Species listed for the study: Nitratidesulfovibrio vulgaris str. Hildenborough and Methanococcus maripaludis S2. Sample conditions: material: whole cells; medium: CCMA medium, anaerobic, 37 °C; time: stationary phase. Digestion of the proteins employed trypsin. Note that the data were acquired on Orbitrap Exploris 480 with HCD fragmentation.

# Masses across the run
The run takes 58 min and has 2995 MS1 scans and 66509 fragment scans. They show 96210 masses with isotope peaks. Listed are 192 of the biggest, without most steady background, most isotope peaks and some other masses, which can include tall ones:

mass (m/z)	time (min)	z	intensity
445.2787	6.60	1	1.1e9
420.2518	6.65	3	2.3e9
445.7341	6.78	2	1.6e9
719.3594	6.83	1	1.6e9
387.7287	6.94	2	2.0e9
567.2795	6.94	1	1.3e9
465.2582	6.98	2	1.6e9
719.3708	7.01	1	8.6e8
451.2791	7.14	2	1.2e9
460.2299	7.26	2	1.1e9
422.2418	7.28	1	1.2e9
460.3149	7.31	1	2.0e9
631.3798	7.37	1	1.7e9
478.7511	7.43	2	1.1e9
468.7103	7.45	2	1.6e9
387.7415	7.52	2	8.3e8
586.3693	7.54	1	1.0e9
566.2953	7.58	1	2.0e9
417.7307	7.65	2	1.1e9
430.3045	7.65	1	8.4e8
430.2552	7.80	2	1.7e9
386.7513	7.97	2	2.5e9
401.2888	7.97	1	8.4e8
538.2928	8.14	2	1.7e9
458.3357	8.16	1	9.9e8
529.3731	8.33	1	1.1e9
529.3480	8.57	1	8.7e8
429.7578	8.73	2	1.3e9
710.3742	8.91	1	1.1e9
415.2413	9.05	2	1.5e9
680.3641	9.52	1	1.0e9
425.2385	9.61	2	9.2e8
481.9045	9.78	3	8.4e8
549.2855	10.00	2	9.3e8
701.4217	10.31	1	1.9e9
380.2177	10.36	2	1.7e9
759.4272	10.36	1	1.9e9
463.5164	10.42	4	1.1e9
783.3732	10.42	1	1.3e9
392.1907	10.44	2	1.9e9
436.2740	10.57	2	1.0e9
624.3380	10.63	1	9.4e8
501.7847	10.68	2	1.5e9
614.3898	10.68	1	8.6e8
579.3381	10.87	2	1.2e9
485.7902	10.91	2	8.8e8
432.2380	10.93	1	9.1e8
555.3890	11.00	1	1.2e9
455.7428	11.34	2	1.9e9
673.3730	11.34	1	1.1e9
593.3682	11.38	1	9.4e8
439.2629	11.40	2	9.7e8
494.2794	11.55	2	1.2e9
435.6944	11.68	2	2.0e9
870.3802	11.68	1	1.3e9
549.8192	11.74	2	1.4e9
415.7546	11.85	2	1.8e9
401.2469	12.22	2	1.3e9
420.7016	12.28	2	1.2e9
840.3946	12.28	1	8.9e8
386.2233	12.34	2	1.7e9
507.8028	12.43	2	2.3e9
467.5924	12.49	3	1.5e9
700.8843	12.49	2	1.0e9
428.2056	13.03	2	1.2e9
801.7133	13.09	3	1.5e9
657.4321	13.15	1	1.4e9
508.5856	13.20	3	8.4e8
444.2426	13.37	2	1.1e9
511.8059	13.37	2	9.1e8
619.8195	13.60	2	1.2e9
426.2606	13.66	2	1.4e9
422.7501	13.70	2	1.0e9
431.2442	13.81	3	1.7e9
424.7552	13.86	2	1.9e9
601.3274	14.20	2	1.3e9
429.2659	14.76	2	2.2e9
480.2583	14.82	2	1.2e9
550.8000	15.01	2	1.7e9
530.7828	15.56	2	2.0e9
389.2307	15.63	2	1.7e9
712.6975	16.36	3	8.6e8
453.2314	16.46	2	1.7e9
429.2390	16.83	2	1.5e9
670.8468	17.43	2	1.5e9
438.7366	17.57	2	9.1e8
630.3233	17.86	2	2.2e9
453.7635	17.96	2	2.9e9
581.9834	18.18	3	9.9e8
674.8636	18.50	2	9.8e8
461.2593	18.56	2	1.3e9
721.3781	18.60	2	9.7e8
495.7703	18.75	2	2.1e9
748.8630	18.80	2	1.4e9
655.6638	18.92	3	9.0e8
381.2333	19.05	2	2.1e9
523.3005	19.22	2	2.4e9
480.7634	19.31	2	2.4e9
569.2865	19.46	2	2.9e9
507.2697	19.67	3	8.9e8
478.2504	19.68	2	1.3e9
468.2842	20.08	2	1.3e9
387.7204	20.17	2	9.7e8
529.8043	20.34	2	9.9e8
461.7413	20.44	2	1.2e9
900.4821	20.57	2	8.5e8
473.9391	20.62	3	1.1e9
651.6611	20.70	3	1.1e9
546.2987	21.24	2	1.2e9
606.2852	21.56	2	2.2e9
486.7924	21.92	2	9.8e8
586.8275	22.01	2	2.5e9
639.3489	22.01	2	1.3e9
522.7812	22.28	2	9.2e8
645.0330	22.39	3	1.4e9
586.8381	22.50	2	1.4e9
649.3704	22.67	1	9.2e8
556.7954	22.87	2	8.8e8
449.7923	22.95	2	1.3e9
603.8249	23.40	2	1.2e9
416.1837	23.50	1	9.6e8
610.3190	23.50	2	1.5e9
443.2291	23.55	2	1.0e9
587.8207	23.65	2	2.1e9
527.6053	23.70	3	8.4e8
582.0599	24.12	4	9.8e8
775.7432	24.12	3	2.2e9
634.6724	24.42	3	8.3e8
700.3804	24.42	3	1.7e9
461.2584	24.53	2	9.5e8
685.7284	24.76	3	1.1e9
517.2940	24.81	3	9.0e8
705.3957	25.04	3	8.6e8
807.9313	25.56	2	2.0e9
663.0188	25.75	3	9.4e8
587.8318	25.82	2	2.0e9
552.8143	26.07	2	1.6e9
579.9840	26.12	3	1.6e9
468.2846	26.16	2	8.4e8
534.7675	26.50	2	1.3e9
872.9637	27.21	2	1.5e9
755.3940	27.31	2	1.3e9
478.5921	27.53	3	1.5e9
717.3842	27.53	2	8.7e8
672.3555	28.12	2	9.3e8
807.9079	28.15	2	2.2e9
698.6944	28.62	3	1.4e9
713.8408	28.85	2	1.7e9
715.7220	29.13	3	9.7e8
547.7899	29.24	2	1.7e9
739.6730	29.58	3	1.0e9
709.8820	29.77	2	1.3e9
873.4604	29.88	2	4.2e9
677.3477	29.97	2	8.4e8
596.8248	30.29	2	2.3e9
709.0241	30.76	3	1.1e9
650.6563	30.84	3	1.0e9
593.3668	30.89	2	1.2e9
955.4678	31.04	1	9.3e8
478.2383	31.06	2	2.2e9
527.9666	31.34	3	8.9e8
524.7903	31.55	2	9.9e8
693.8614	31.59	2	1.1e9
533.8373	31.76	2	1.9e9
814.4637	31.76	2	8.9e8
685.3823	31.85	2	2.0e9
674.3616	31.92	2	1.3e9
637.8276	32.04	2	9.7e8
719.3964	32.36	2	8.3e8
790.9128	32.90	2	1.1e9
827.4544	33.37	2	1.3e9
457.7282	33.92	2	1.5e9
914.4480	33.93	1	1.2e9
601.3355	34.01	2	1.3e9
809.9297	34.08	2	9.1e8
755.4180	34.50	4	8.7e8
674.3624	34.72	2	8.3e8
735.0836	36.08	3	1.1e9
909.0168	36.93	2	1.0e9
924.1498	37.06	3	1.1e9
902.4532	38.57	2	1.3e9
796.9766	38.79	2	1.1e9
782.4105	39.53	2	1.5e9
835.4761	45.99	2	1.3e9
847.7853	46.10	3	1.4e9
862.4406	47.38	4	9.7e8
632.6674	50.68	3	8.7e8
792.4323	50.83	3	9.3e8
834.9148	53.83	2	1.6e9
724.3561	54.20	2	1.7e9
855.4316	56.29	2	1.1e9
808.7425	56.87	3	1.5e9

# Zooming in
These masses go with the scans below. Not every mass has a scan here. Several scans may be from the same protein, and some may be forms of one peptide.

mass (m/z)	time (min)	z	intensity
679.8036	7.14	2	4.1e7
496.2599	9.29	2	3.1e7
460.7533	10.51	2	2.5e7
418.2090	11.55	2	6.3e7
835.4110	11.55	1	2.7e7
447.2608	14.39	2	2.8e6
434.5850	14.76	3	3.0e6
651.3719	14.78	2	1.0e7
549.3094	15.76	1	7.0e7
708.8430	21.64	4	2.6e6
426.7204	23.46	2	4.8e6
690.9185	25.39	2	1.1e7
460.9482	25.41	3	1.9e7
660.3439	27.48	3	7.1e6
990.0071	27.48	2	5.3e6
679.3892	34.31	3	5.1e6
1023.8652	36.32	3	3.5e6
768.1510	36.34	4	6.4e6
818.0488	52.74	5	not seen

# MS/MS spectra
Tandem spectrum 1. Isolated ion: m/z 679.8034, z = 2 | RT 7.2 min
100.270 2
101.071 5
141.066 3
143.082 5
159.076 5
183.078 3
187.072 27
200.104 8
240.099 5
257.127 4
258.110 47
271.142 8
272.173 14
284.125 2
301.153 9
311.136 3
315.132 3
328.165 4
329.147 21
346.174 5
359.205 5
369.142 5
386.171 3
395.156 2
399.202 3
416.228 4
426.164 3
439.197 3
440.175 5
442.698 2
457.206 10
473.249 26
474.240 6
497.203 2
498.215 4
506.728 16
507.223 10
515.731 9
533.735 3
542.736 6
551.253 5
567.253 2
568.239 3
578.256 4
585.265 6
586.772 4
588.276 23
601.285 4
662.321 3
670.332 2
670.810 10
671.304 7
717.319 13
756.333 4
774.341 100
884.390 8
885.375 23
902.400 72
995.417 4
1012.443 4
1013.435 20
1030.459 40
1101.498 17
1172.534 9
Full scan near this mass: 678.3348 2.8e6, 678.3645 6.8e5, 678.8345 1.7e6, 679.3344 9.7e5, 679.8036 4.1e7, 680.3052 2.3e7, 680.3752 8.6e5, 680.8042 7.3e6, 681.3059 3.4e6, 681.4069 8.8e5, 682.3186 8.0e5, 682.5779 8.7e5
Assigned peaks:
101.071 imm. Q
143.082 int AA
159.076 a2
187.072 b2
200.104 int AQ
240.099 b3-H2O
257.127 int QQ
258.110 b3
271.142 int AAQ
272.173 y2
301.153 a4
311.136 b4-H2O
315.132 int QGE
328.165 int AQQ
329.147 b4
359.205 y3
399.202 y4-NH3
416.228 y4
439.197 b5-H2O
440.175 b5-NH3
442.698 y9-H2O++
457.206 b5
473.249 y5
506.728 y10-H2O++
507.223 y10-NH3++
515.731 y10++
542.736 y11-NH3++
551.253 y11++
567.253 b6-H2O
568.239 b6-NH3
578.256 y12-NH3++
585.265 b6
586.772 y12++
588.276 y6
717.319 y7
756.333 y8-H2O
774.341 y8
884.390 y9-H2O
885.375 y9-NH3
902.400 y9
1012.443 y10-H2O
1013.435 y10-NH3
1030.459 y10
1101.498 y11
1172.534 y12
Candidates:
- GEAAQQGEDGGSPR (0.99)

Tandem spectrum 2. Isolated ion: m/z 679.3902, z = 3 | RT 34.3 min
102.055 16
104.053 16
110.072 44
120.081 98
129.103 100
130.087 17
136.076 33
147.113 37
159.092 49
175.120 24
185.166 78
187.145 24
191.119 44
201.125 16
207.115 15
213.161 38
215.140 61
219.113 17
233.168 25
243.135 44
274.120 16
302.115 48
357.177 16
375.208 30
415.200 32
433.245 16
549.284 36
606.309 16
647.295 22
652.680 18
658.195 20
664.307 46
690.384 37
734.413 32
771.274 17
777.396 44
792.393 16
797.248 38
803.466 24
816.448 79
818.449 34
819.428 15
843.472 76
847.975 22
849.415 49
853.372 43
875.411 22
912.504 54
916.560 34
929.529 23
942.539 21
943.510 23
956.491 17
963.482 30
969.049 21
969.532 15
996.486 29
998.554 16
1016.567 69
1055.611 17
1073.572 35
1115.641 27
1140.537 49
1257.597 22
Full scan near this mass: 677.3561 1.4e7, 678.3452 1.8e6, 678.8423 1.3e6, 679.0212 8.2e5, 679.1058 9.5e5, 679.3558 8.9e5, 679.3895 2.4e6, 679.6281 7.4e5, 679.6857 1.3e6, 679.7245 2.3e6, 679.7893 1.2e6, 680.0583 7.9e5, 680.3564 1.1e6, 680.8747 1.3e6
Assigned peaks:
102.055 imm. E
110.072 imm. H
129.103 y1-H2O
130.087 y1-NH3
147.113 y1
185.166 a2
201.125 y2-NH3
213.161 b2
357.177 int LEN
433.245 y4
690.384 y7
734.413 y14++
803.466 y8
847.975 y16++
912.504 y17++
916.560 y9
969.049 y18++
Candidates:
- VLENIVSDHILIGSITNAK (0.99)
Likely co-fragmented peptide: ELVSLGQELELK [z=2] - b2 243.135, y7 816.448, b9 969.532, y9 1016.567, y10 1115.641

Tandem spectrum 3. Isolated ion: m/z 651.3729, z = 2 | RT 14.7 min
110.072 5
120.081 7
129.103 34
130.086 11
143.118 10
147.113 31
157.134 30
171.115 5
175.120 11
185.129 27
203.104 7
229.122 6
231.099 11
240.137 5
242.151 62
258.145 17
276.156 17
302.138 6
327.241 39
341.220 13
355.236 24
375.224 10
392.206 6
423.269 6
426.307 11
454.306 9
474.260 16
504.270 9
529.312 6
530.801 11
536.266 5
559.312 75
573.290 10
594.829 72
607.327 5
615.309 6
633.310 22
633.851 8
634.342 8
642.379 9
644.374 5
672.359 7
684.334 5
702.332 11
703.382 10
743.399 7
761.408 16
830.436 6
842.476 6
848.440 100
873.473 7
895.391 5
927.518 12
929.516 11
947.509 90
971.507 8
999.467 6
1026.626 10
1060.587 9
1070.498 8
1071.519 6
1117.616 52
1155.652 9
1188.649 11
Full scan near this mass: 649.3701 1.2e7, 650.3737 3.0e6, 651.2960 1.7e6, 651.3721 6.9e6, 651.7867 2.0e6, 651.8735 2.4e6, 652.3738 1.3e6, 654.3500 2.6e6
Assigned peaks:
129.103 y1-H2O
130.086 y1-NH3
143.118 int GL-CO
147.113 y1
157.134 a2
171.115 int GL
185.129 b2
242.151 b3
258.145 y2-H2O
276.156 y2
327.241 a4
341.220 int AGLV
355.236 b4
375.224 y3
426.307 a5
454.306 b5
474.260 y8++
504.270 y4
530.801 y9++
559.312 y10++
594.829 y11++
633.310 y5
743.399 y6-H2O
761.408 y6
830.436 y7-H2O
848.440 y7
927.518 b9
947.509 y8
1060.587 y9
1117.616 y10
1188.649 y11
Candidates:
- LAGLVSKEEVEK (0.50)
- LAGIVSKEEVEK (0.50)

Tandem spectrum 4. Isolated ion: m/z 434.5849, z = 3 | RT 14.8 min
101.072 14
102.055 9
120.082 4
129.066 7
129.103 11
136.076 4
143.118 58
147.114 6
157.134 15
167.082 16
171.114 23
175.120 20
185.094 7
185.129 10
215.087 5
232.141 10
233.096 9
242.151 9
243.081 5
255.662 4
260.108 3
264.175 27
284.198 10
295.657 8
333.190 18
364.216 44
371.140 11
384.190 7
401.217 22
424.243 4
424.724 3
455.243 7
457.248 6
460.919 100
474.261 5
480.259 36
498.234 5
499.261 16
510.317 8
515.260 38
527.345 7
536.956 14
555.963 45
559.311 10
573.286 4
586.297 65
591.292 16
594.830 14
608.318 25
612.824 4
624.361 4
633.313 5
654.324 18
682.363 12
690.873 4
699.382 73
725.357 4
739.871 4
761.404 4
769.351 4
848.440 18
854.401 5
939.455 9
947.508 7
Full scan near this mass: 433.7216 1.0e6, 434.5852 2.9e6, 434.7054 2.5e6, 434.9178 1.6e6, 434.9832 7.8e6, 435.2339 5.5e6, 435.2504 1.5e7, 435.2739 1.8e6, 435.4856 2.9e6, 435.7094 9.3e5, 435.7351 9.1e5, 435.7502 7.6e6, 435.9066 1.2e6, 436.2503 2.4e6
Assigned peaks:
102.055 imm. E
129.103 y1-H2O
147.114 y1
157.134 a2
185.129 b2
242.151 b3
424.724 y7++
474.261 y8++
559.311 y10++
594.830 y11++
633.313 y5
761.404 y6
848.440 y7
947.508 y8
Candidates:
- LAGLVSKEEVEK (0.45)
- LAGIVSKEEVEK (0.45)
Likely co-fragmented peptide: GILANPER [z=2] - b2 171.114, y1 175.120, b3 284.198, y3 401.217, y4 515.260, y5 586.297, y6 699.382

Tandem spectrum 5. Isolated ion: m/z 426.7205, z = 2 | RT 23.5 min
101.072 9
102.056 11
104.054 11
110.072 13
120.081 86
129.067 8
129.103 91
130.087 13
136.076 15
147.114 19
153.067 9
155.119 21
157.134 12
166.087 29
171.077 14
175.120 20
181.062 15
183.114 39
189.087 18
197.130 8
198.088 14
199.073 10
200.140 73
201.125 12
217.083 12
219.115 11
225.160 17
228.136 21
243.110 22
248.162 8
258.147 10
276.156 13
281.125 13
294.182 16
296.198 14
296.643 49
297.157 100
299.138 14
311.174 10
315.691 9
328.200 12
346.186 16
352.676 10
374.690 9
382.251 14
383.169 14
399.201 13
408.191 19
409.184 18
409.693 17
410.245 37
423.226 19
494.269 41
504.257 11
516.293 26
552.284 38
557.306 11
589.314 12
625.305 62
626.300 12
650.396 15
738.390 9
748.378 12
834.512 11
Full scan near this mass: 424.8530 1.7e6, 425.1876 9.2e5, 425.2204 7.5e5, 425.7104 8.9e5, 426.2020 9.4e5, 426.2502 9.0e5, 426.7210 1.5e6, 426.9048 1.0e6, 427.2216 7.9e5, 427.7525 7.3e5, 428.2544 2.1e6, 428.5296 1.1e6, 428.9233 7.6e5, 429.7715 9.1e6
Assigned peaks:
102.056 imm. E
104.054 imm. M
120.081 imm. F
129.103 y1-H2O
130.087 y1-NH3
147.114 y1
200.140 a2
228.136 b2
258.147 y2-H2O
276.156 y2
423.226 y3
625.305 y5
738.390 y6
Candidates:
- NLMAFEK (0.99)

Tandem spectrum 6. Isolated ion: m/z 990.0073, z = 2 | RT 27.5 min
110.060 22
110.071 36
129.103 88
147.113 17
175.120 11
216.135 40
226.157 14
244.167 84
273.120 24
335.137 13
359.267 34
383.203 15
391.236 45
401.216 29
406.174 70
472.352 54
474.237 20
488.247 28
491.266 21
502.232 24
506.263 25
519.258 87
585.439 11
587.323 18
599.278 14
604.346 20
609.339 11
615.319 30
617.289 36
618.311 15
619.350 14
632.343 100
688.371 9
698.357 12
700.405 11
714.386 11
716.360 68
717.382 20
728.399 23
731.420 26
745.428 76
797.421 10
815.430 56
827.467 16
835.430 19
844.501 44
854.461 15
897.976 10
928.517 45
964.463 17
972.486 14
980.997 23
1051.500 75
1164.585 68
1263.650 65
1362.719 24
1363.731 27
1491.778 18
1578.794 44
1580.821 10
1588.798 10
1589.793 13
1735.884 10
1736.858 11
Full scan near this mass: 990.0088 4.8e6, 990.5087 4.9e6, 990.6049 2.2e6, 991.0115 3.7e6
Assigned peaks:
129.103 y1-H2O
147.113 y1
216.135 int SK
226.157 y2-H2O
244.167 y2
273.120 b4
383.203 b5-H2O
391.236 y3
401.216 b5
488.247 b6
506.263 y4
599.278 b7-H2O
617.289 b7
619.350 y5
698.357 b8-H2O
716.360 b8
797.421 b9-H2O
815.430 b9
835.430 y7
928.517 b10
964.463 y8
980.997 prec-H2O++
1051.500 y9
1164.585 y10
1263.650 y11
1362.719 y12
1363.731 y12 M+1
1491.778 y13
1578.794 y14
Candidates:
- GGASKSEVVISESEIDFPK (0.99)

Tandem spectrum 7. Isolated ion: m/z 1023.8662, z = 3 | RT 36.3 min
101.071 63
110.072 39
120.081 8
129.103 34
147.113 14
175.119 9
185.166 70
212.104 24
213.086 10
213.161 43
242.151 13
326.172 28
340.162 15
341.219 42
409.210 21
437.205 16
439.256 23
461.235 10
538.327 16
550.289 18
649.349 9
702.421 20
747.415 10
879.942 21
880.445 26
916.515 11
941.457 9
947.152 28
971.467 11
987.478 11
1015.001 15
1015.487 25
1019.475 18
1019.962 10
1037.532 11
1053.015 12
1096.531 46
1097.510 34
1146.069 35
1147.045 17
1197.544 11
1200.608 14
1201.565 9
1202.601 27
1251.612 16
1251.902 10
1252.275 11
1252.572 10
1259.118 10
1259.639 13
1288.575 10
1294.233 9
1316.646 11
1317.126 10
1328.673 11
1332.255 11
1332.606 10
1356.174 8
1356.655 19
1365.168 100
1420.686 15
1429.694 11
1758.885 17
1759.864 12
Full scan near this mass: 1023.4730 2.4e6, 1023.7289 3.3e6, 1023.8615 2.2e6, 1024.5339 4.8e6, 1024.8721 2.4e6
Assigned peaks:
101.071 imm. Q
120.081 imm. F
129.103 y1-H2O
147.113 y1
185.166 a2
213.086 int PD
213.161 b2
242.151 int IQ
326.172 int PDI
341.219 b3
439.256 int PDIL
461.235 y4
538.327 int PDILV
649.349 b6-NH3
702.421 y6
879.942 y15++
880.445 y15++ M+1
987.478 y17++
1037.532 y9
1053.015 y18++
1096.531 y19++
1146.069 y20++
1200.608 y10
1202.601 y21++
1259.118 y22++
1316.646 y23++
1328.673 y11
1356.174 y24-H2O++
1356.655 y24-NH3++
1365.168 y24++
1420.686 y25-NH3++
1758.885 y15
Candidates:
- VIQPDILVSMSQPAFDKYGYDLKENAK (0.99)

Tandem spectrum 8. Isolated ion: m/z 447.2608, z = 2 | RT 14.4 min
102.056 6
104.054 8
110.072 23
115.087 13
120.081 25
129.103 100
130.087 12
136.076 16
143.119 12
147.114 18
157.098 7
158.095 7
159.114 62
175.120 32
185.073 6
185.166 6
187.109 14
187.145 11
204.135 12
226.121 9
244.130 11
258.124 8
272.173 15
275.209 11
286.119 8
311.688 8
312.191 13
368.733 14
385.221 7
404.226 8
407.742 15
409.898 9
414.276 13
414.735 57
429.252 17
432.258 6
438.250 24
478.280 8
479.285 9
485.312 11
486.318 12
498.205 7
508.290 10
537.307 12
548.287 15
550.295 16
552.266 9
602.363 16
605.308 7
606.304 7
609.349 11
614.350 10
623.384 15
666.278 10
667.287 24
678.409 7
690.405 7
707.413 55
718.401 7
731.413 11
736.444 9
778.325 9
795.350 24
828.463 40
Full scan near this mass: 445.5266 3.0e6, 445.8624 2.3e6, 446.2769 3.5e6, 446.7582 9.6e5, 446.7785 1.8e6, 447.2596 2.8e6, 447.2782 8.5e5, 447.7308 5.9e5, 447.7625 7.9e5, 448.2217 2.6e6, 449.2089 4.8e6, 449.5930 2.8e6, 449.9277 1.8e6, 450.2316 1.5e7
Assigned peaks:
120.081 imm. F
129.103 y1-H2O
130.087 y1-NH3
147.114 y1
159.114 a2
187.109 b2
226.121 b3-H2O
244.130 b3
275.209 y2
537.307 y4
707.413 y6
Candidates:
- SVGIFDKK (0.98)

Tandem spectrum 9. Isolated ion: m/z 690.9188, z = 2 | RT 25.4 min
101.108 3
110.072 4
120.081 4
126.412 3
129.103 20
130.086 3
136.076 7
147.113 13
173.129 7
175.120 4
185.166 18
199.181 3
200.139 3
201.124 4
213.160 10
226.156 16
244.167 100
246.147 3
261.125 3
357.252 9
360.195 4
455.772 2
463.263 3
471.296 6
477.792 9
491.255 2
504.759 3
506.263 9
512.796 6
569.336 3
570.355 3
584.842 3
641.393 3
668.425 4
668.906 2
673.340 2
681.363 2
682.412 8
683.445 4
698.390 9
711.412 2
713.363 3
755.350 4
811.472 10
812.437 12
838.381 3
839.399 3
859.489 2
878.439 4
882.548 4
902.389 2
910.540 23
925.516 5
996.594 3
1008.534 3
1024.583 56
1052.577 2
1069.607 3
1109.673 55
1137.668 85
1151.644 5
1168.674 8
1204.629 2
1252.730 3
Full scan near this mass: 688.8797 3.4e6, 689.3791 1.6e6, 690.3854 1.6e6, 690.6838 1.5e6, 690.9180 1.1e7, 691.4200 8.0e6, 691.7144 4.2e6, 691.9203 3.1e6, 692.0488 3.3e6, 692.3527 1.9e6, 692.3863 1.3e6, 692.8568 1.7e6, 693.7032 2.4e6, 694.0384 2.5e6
Assigned peaks:
101.108 imm. K
129.103 y1-H2O
130.086 y1-NH3
147.113 y1
185.166 a2
213.160 b2
226.156 y2-H2O
244.167 y2
357.252 y3
455.772 b8++
471.296 y4
477.792 y8++
512.796 b9++
569.336 b10++
584.842 y10++
681.363 b6-NH3
682.412 prec-NH3++
683.445 y6
698.390 b6
811.472 b7
882.548 a8
910.540 b8
996.594 a9
1024.583 b9
1052.577 y9-NH3
1069.607 y9
1109.673 a10
1137.668 b10
1151.644 y10-NH3
1168.674 y10
Candidates:
- VIVDRDLVNLPK (0.99)

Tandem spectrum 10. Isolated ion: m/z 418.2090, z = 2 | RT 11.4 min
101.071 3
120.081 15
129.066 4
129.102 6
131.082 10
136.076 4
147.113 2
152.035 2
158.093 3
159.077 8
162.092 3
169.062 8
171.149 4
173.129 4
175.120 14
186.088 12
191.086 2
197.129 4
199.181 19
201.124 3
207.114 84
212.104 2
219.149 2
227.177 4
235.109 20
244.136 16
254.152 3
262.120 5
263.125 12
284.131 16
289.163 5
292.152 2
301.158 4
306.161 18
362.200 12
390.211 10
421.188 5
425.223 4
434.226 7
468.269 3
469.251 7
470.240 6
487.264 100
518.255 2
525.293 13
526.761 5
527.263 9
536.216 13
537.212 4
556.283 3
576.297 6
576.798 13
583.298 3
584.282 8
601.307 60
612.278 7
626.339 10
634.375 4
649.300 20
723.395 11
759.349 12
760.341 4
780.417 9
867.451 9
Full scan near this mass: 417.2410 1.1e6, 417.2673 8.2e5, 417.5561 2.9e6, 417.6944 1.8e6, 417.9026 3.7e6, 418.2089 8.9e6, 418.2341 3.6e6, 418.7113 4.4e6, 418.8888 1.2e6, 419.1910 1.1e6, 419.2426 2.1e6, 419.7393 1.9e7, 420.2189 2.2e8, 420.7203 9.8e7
Assigned peaks:
120.081 imm. F
131.082 int TG-CO
158.093 y1-NH3
159.077 int TG
175.120 y1
207.114 a2
212.104 int NP
235.109 b2
244.136 y5++
262.120 int FN
289.163 y3
292.152 y6-H2O++
301.158 y6++
390.211 y4
469.251 y5-H2O
470.240 y5-NH3
487.264 y5
583.298 y6-H2O
584.282 y6-NH3
601.307 y6
Candidates:
- SFNPTGGR (0.99)

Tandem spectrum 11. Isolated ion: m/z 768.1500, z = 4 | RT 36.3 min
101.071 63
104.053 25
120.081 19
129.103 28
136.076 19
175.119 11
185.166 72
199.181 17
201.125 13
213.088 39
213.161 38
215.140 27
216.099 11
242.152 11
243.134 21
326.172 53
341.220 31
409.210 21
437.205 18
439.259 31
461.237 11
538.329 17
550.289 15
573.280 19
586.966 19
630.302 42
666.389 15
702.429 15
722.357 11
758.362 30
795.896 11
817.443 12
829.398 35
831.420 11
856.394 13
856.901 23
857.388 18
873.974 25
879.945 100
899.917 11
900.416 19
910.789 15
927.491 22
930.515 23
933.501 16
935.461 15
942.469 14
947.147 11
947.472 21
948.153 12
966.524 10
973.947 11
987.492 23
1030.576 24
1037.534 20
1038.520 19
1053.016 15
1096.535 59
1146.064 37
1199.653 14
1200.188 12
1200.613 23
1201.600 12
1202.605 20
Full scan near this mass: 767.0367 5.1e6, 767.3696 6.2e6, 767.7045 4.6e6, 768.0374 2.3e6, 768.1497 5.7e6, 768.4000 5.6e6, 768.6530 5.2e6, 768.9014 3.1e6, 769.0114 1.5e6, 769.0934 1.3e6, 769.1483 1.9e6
The same neutral mass as scan 7, in a different charge state and at about the same time. The peaks in common include that scan's y9, y10, y15++, y17++, y18++, y19++, y20++ and y21++.
Assigned peaks:
101.071 imm. Q
104.053 imm. M
120.081 imm. F
129.103 y1-H2O
136.076 imm. Y
185.166 a2
201.125 y2-NH3
213.088 int PD
213.161 b2
216.099 int SQ
242.152 int IQ
326.172 int PDI
341.220 b3
439.259 int PDIL
461.237 y4
538.329 int PDILV
586.966 y15+++
666.389 b6
702.429 y6
722.357 y12++
795.896 y13++
817.443 y7
831.420 y14++
879.945 y15++
935.461 y16-NH3++
987.492 y17++
1037.534 y9
1053.016 y18++
1096.535 y19++
1146.064 y20++
1200.613 y10
1202.605 y21++
Candidates:
- VIQPDILVSMSQPAFDKYGYDLKENAK (0.99)

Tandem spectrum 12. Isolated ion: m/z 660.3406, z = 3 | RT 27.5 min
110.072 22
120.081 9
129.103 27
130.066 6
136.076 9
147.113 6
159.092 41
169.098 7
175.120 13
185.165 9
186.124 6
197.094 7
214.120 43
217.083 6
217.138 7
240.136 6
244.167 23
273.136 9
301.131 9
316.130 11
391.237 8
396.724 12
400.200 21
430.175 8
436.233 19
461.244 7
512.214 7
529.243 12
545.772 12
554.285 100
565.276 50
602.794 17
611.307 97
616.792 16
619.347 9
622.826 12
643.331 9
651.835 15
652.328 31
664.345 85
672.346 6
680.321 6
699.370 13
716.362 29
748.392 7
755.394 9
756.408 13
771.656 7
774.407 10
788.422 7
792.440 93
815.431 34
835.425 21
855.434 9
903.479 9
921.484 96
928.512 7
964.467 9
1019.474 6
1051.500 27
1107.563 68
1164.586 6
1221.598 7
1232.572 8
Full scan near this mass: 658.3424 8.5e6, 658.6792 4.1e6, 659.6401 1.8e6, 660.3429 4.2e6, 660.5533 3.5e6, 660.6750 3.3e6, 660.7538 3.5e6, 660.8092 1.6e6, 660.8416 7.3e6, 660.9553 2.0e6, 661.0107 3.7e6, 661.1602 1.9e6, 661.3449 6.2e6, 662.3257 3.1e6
The same neutral mass as scan 6, in a different charge state and at about the same time. The peaks in common include that scan's y1, y2, y3, y5, y7, y8, y9 and y10.
Assigned peaks:
120.081 imm. F
129.103 y1-H2O
147.113 y1
244.167 y2
391.237 y3
619.347 y5
716.362 b8
748.392 y6
815.431 b9
835.425 y7
928.512 b10
964.467 y8
1051.500 y9
1164.586 y10
Candidates:
- GGASKSEVVISESEIDFPK (0.90)

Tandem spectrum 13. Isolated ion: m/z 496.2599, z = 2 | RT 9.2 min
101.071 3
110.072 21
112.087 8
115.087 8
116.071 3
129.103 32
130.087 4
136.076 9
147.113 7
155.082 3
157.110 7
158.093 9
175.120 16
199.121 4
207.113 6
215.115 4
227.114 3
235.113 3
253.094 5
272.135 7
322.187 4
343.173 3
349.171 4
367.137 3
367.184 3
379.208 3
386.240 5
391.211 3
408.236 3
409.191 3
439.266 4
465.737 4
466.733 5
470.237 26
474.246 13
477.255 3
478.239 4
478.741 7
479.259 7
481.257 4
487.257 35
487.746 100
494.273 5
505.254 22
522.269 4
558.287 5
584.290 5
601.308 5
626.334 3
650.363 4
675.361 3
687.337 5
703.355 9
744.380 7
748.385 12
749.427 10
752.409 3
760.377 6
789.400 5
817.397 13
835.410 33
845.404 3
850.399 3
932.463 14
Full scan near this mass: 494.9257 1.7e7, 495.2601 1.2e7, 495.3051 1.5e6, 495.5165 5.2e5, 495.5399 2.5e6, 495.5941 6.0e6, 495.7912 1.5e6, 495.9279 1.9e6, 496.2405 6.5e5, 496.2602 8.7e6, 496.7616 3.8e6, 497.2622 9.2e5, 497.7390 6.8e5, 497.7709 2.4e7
Relative to scan 10, the neutral mass is about 156.10 Da heavier. Recurring here: scan 10's y1 and y6. Shifted by that mass: scan 10's b2 to 391.211 (b3 here).
Assigned peaks:
112.087 imm. R-NH3
157.110 y1-H2O
158.093 y1-NH3
175.120 y1
215.115 y2-NH3
227.114 b2-NH3
272.135 y3-NH3
343.173 b6-H2O++
391.211 b3
470.237 y5-NH3
477.255 a4
487.746 prec-NH3++
505.254 b4
584.290 b5-H2O
601.308 y6
675.361 a6
703.355 b6
760.377 b7
789.400 a8
817.397 b8
835.410 y8
Candidates:
- RSFNPTGGR (0.99)
Likely co-fragmented peptide: AAYEGDPAAK [z=2] - y1 147.113, y4 386.240, y6 558.287, y7 687.337, y8 850.399

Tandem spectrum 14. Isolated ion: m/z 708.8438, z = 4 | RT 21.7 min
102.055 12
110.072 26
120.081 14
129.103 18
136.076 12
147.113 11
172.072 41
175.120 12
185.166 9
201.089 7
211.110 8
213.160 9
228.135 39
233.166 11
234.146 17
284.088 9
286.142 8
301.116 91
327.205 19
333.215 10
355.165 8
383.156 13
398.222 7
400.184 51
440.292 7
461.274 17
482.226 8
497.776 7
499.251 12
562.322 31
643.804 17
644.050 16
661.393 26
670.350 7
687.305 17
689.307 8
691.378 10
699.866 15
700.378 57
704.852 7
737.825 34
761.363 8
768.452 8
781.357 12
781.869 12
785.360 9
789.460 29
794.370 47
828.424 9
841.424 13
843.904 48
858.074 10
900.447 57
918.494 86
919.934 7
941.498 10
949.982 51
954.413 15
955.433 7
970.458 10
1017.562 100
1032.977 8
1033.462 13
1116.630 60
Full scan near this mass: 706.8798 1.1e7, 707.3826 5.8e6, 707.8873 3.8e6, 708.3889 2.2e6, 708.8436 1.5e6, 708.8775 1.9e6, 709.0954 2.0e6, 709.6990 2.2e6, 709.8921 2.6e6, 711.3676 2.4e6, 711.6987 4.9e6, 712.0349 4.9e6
Assigned peaks:
102.055 imm. E
110.072 imm. H
120.081 imm. F
129.103 y1-H2O
136.076 imm. Y
147.113 y1
233.166 a2
398.222 b3
497.776 b8++
643.804 y22++++
644.050 y22++++ M+1
670.350 y6
768.452 b6
781.357 y14++
841.424 y8
858.074 y22+++
919.934 y16++
970.458 y9
1032.977 y18++
Candidates:
- FLHEKIPENYGFSHYEGNSDAHLK (0.90)
Likely co-fragmented peptide: NGEVVEQVTGAVSK [z=2] - b2 172.072, y2 234.146, b3 301.116, y3 333.215, b4 400.184, y5 461.274, y6 562.322, y7 661.393, y9 918.494, y10 1017.562, y11 1116.630

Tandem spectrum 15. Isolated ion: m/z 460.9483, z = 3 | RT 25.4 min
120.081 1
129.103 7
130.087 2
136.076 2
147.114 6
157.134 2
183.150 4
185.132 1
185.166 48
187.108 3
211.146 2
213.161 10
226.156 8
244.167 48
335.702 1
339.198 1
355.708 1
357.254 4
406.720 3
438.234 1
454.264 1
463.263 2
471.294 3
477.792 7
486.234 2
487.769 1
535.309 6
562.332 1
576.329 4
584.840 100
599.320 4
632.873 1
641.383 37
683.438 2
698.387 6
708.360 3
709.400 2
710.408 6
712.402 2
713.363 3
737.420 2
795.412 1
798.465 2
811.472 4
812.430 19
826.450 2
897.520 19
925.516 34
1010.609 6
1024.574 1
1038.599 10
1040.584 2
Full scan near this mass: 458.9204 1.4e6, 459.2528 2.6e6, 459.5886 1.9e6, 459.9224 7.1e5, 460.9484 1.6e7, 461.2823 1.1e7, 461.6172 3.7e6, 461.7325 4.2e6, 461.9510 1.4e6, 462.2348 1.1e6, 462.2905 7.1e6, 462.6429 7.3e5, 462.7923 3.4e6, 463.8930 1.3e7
The same neutral mass as scan 9, in a different charge state and at about the same time. The peaks in common include scan 9's b7, b9, y1, y2, y3, y4, y8++ and y10++.
Assigned peaks:
129.103 y1-H2O
130.087 y1-NH3
147.114 y1
183.150 int LP-CO
185.166 a2
211.146 int LP
213.161 b2
226.156 y2-H2O
244.167 y2
357.254 y3
454.264 y4-NH3
471.294 y4
477.792 y8++
486.234 int VDRD
535.309 y9++
576.329 y10-NH3++
584.840 y10++
632.873 y11-NH3++
641.383 y11++
698.387 b6
798.465 y7
811.472 b7
1024.574 b9
Candidates:
- VIVDRDLVNLPK (0.99)

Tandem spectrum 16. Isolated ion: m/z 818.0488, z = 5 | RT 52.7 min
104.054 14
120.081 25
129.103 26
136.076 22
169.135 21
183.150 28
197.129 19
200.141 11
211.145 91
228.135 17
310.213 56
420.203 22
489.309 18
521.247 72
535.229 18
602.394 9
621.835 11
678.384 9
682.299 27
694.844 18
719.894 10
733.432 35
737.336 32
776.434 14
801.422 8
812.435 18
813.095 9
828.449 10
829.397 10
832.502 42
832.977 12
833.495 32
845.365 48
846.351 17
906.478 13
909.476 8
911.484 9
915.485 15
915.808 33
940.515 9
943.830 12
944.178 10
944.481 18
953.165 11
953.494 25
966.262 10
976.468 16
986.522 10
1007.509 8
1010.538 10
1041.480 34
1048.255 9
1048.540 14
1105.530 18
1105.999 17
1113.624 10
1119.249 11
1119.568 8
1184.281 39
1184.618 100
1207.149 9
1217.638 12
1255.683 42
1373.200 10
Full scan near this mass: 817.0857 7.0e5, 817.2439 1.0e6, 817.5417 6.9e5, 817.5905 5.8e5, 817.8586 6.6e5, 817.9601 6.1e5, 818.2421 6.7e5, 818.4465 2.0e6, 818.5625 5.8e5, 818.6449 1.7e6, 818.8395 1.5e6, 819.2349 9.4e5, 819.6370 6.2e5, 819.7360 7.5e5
Assigned peaks:
104.054 imm. M
120.081 imm. F
129.103 y1-H2O
136.076 imm. Y
489.309 y5
602.394 y6
694.844 b11++
733.432 y7
832.502 y8
953.165 b25+++
953.494 b25+++ M+1
Candidates:
- GYEEKYEVYKVPFTEIANKEVGLGIVANIVMLGALTK (0.60)

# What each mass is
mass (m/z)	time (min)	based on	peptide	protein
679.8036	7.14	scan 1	GEAAQQGEDGGSPR	ssb
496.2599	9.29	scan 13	RSFNPTGGR	ssb
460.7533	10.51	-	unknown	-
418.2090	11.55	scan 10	SFNPTGGR	ssb
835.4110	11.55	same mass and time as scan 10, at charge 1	SFNPTGGR	ssb
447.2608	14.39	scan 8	SVGIFDKK	comB
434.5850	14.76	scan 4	LAGLVSKEEVEK (I or L uncertain)	korG
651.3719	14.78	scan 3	LAGLVSKEEVEK (I or L uncertain)	korG
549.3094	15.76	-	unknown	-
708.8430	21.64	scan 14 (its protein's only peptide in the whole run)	FLHEKIPENYGFSHYEGNSDAHLK	Secondary thiamine-phosphate synthase enzyme (Q6LY61) (rests on one peptide)
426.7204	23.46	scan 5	NLMAFEK	korG
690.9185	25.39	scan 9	VIVDRDLVNLPK	korG
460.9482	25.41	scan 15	VIVDRDLVNLPK	korG
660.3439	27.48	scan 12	GGASKSEVVISESEIDFPK	korG
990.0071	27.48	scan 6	GGASKSEVVISESEIDFPK	korG
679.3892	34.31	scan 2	VLENIVSDHILIGSITNAK	comB
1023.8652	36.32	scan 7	VIQPDILVSMSQPAFDKYGYDLKENAK	korG
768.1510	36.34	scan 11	VIQPDILVSMSQPAFDKYGYDLKENAK	korG
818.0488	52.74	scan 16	GYEEKYEVYKVPFTEIANKEVGLGIVANIVMLGALTK (uncertain)	korG, if the peptide is right

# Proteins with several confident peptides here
- Scans 1, 10 and 13: 3 peptides of Single-stranded DNA-binding protein (ssb, Q729X5, Nitratidesulfovibrio vulgaris). These scans cover residues 109-131 of its 176 residues.
- Scans 2 and 8: 2 peptides of 2-phosphosulfolactate phosphatase (comB, Q6M0V7, Methanococcus maripaludis). These scans cover residues 113-131 and 234-241 of its 248 residues.
- Scans 3, 4, 5, 6, 7, 9, 11, 12 and 15: 5 peptides of 2-oxoglutarate oxidoreductase gamma subunit (korG, Q6LXN4, Methanococcus maripaludis). These scans cover residues 46-103, 141-152 and 166-172 of its 177 residues. Scan 16 may belong here too.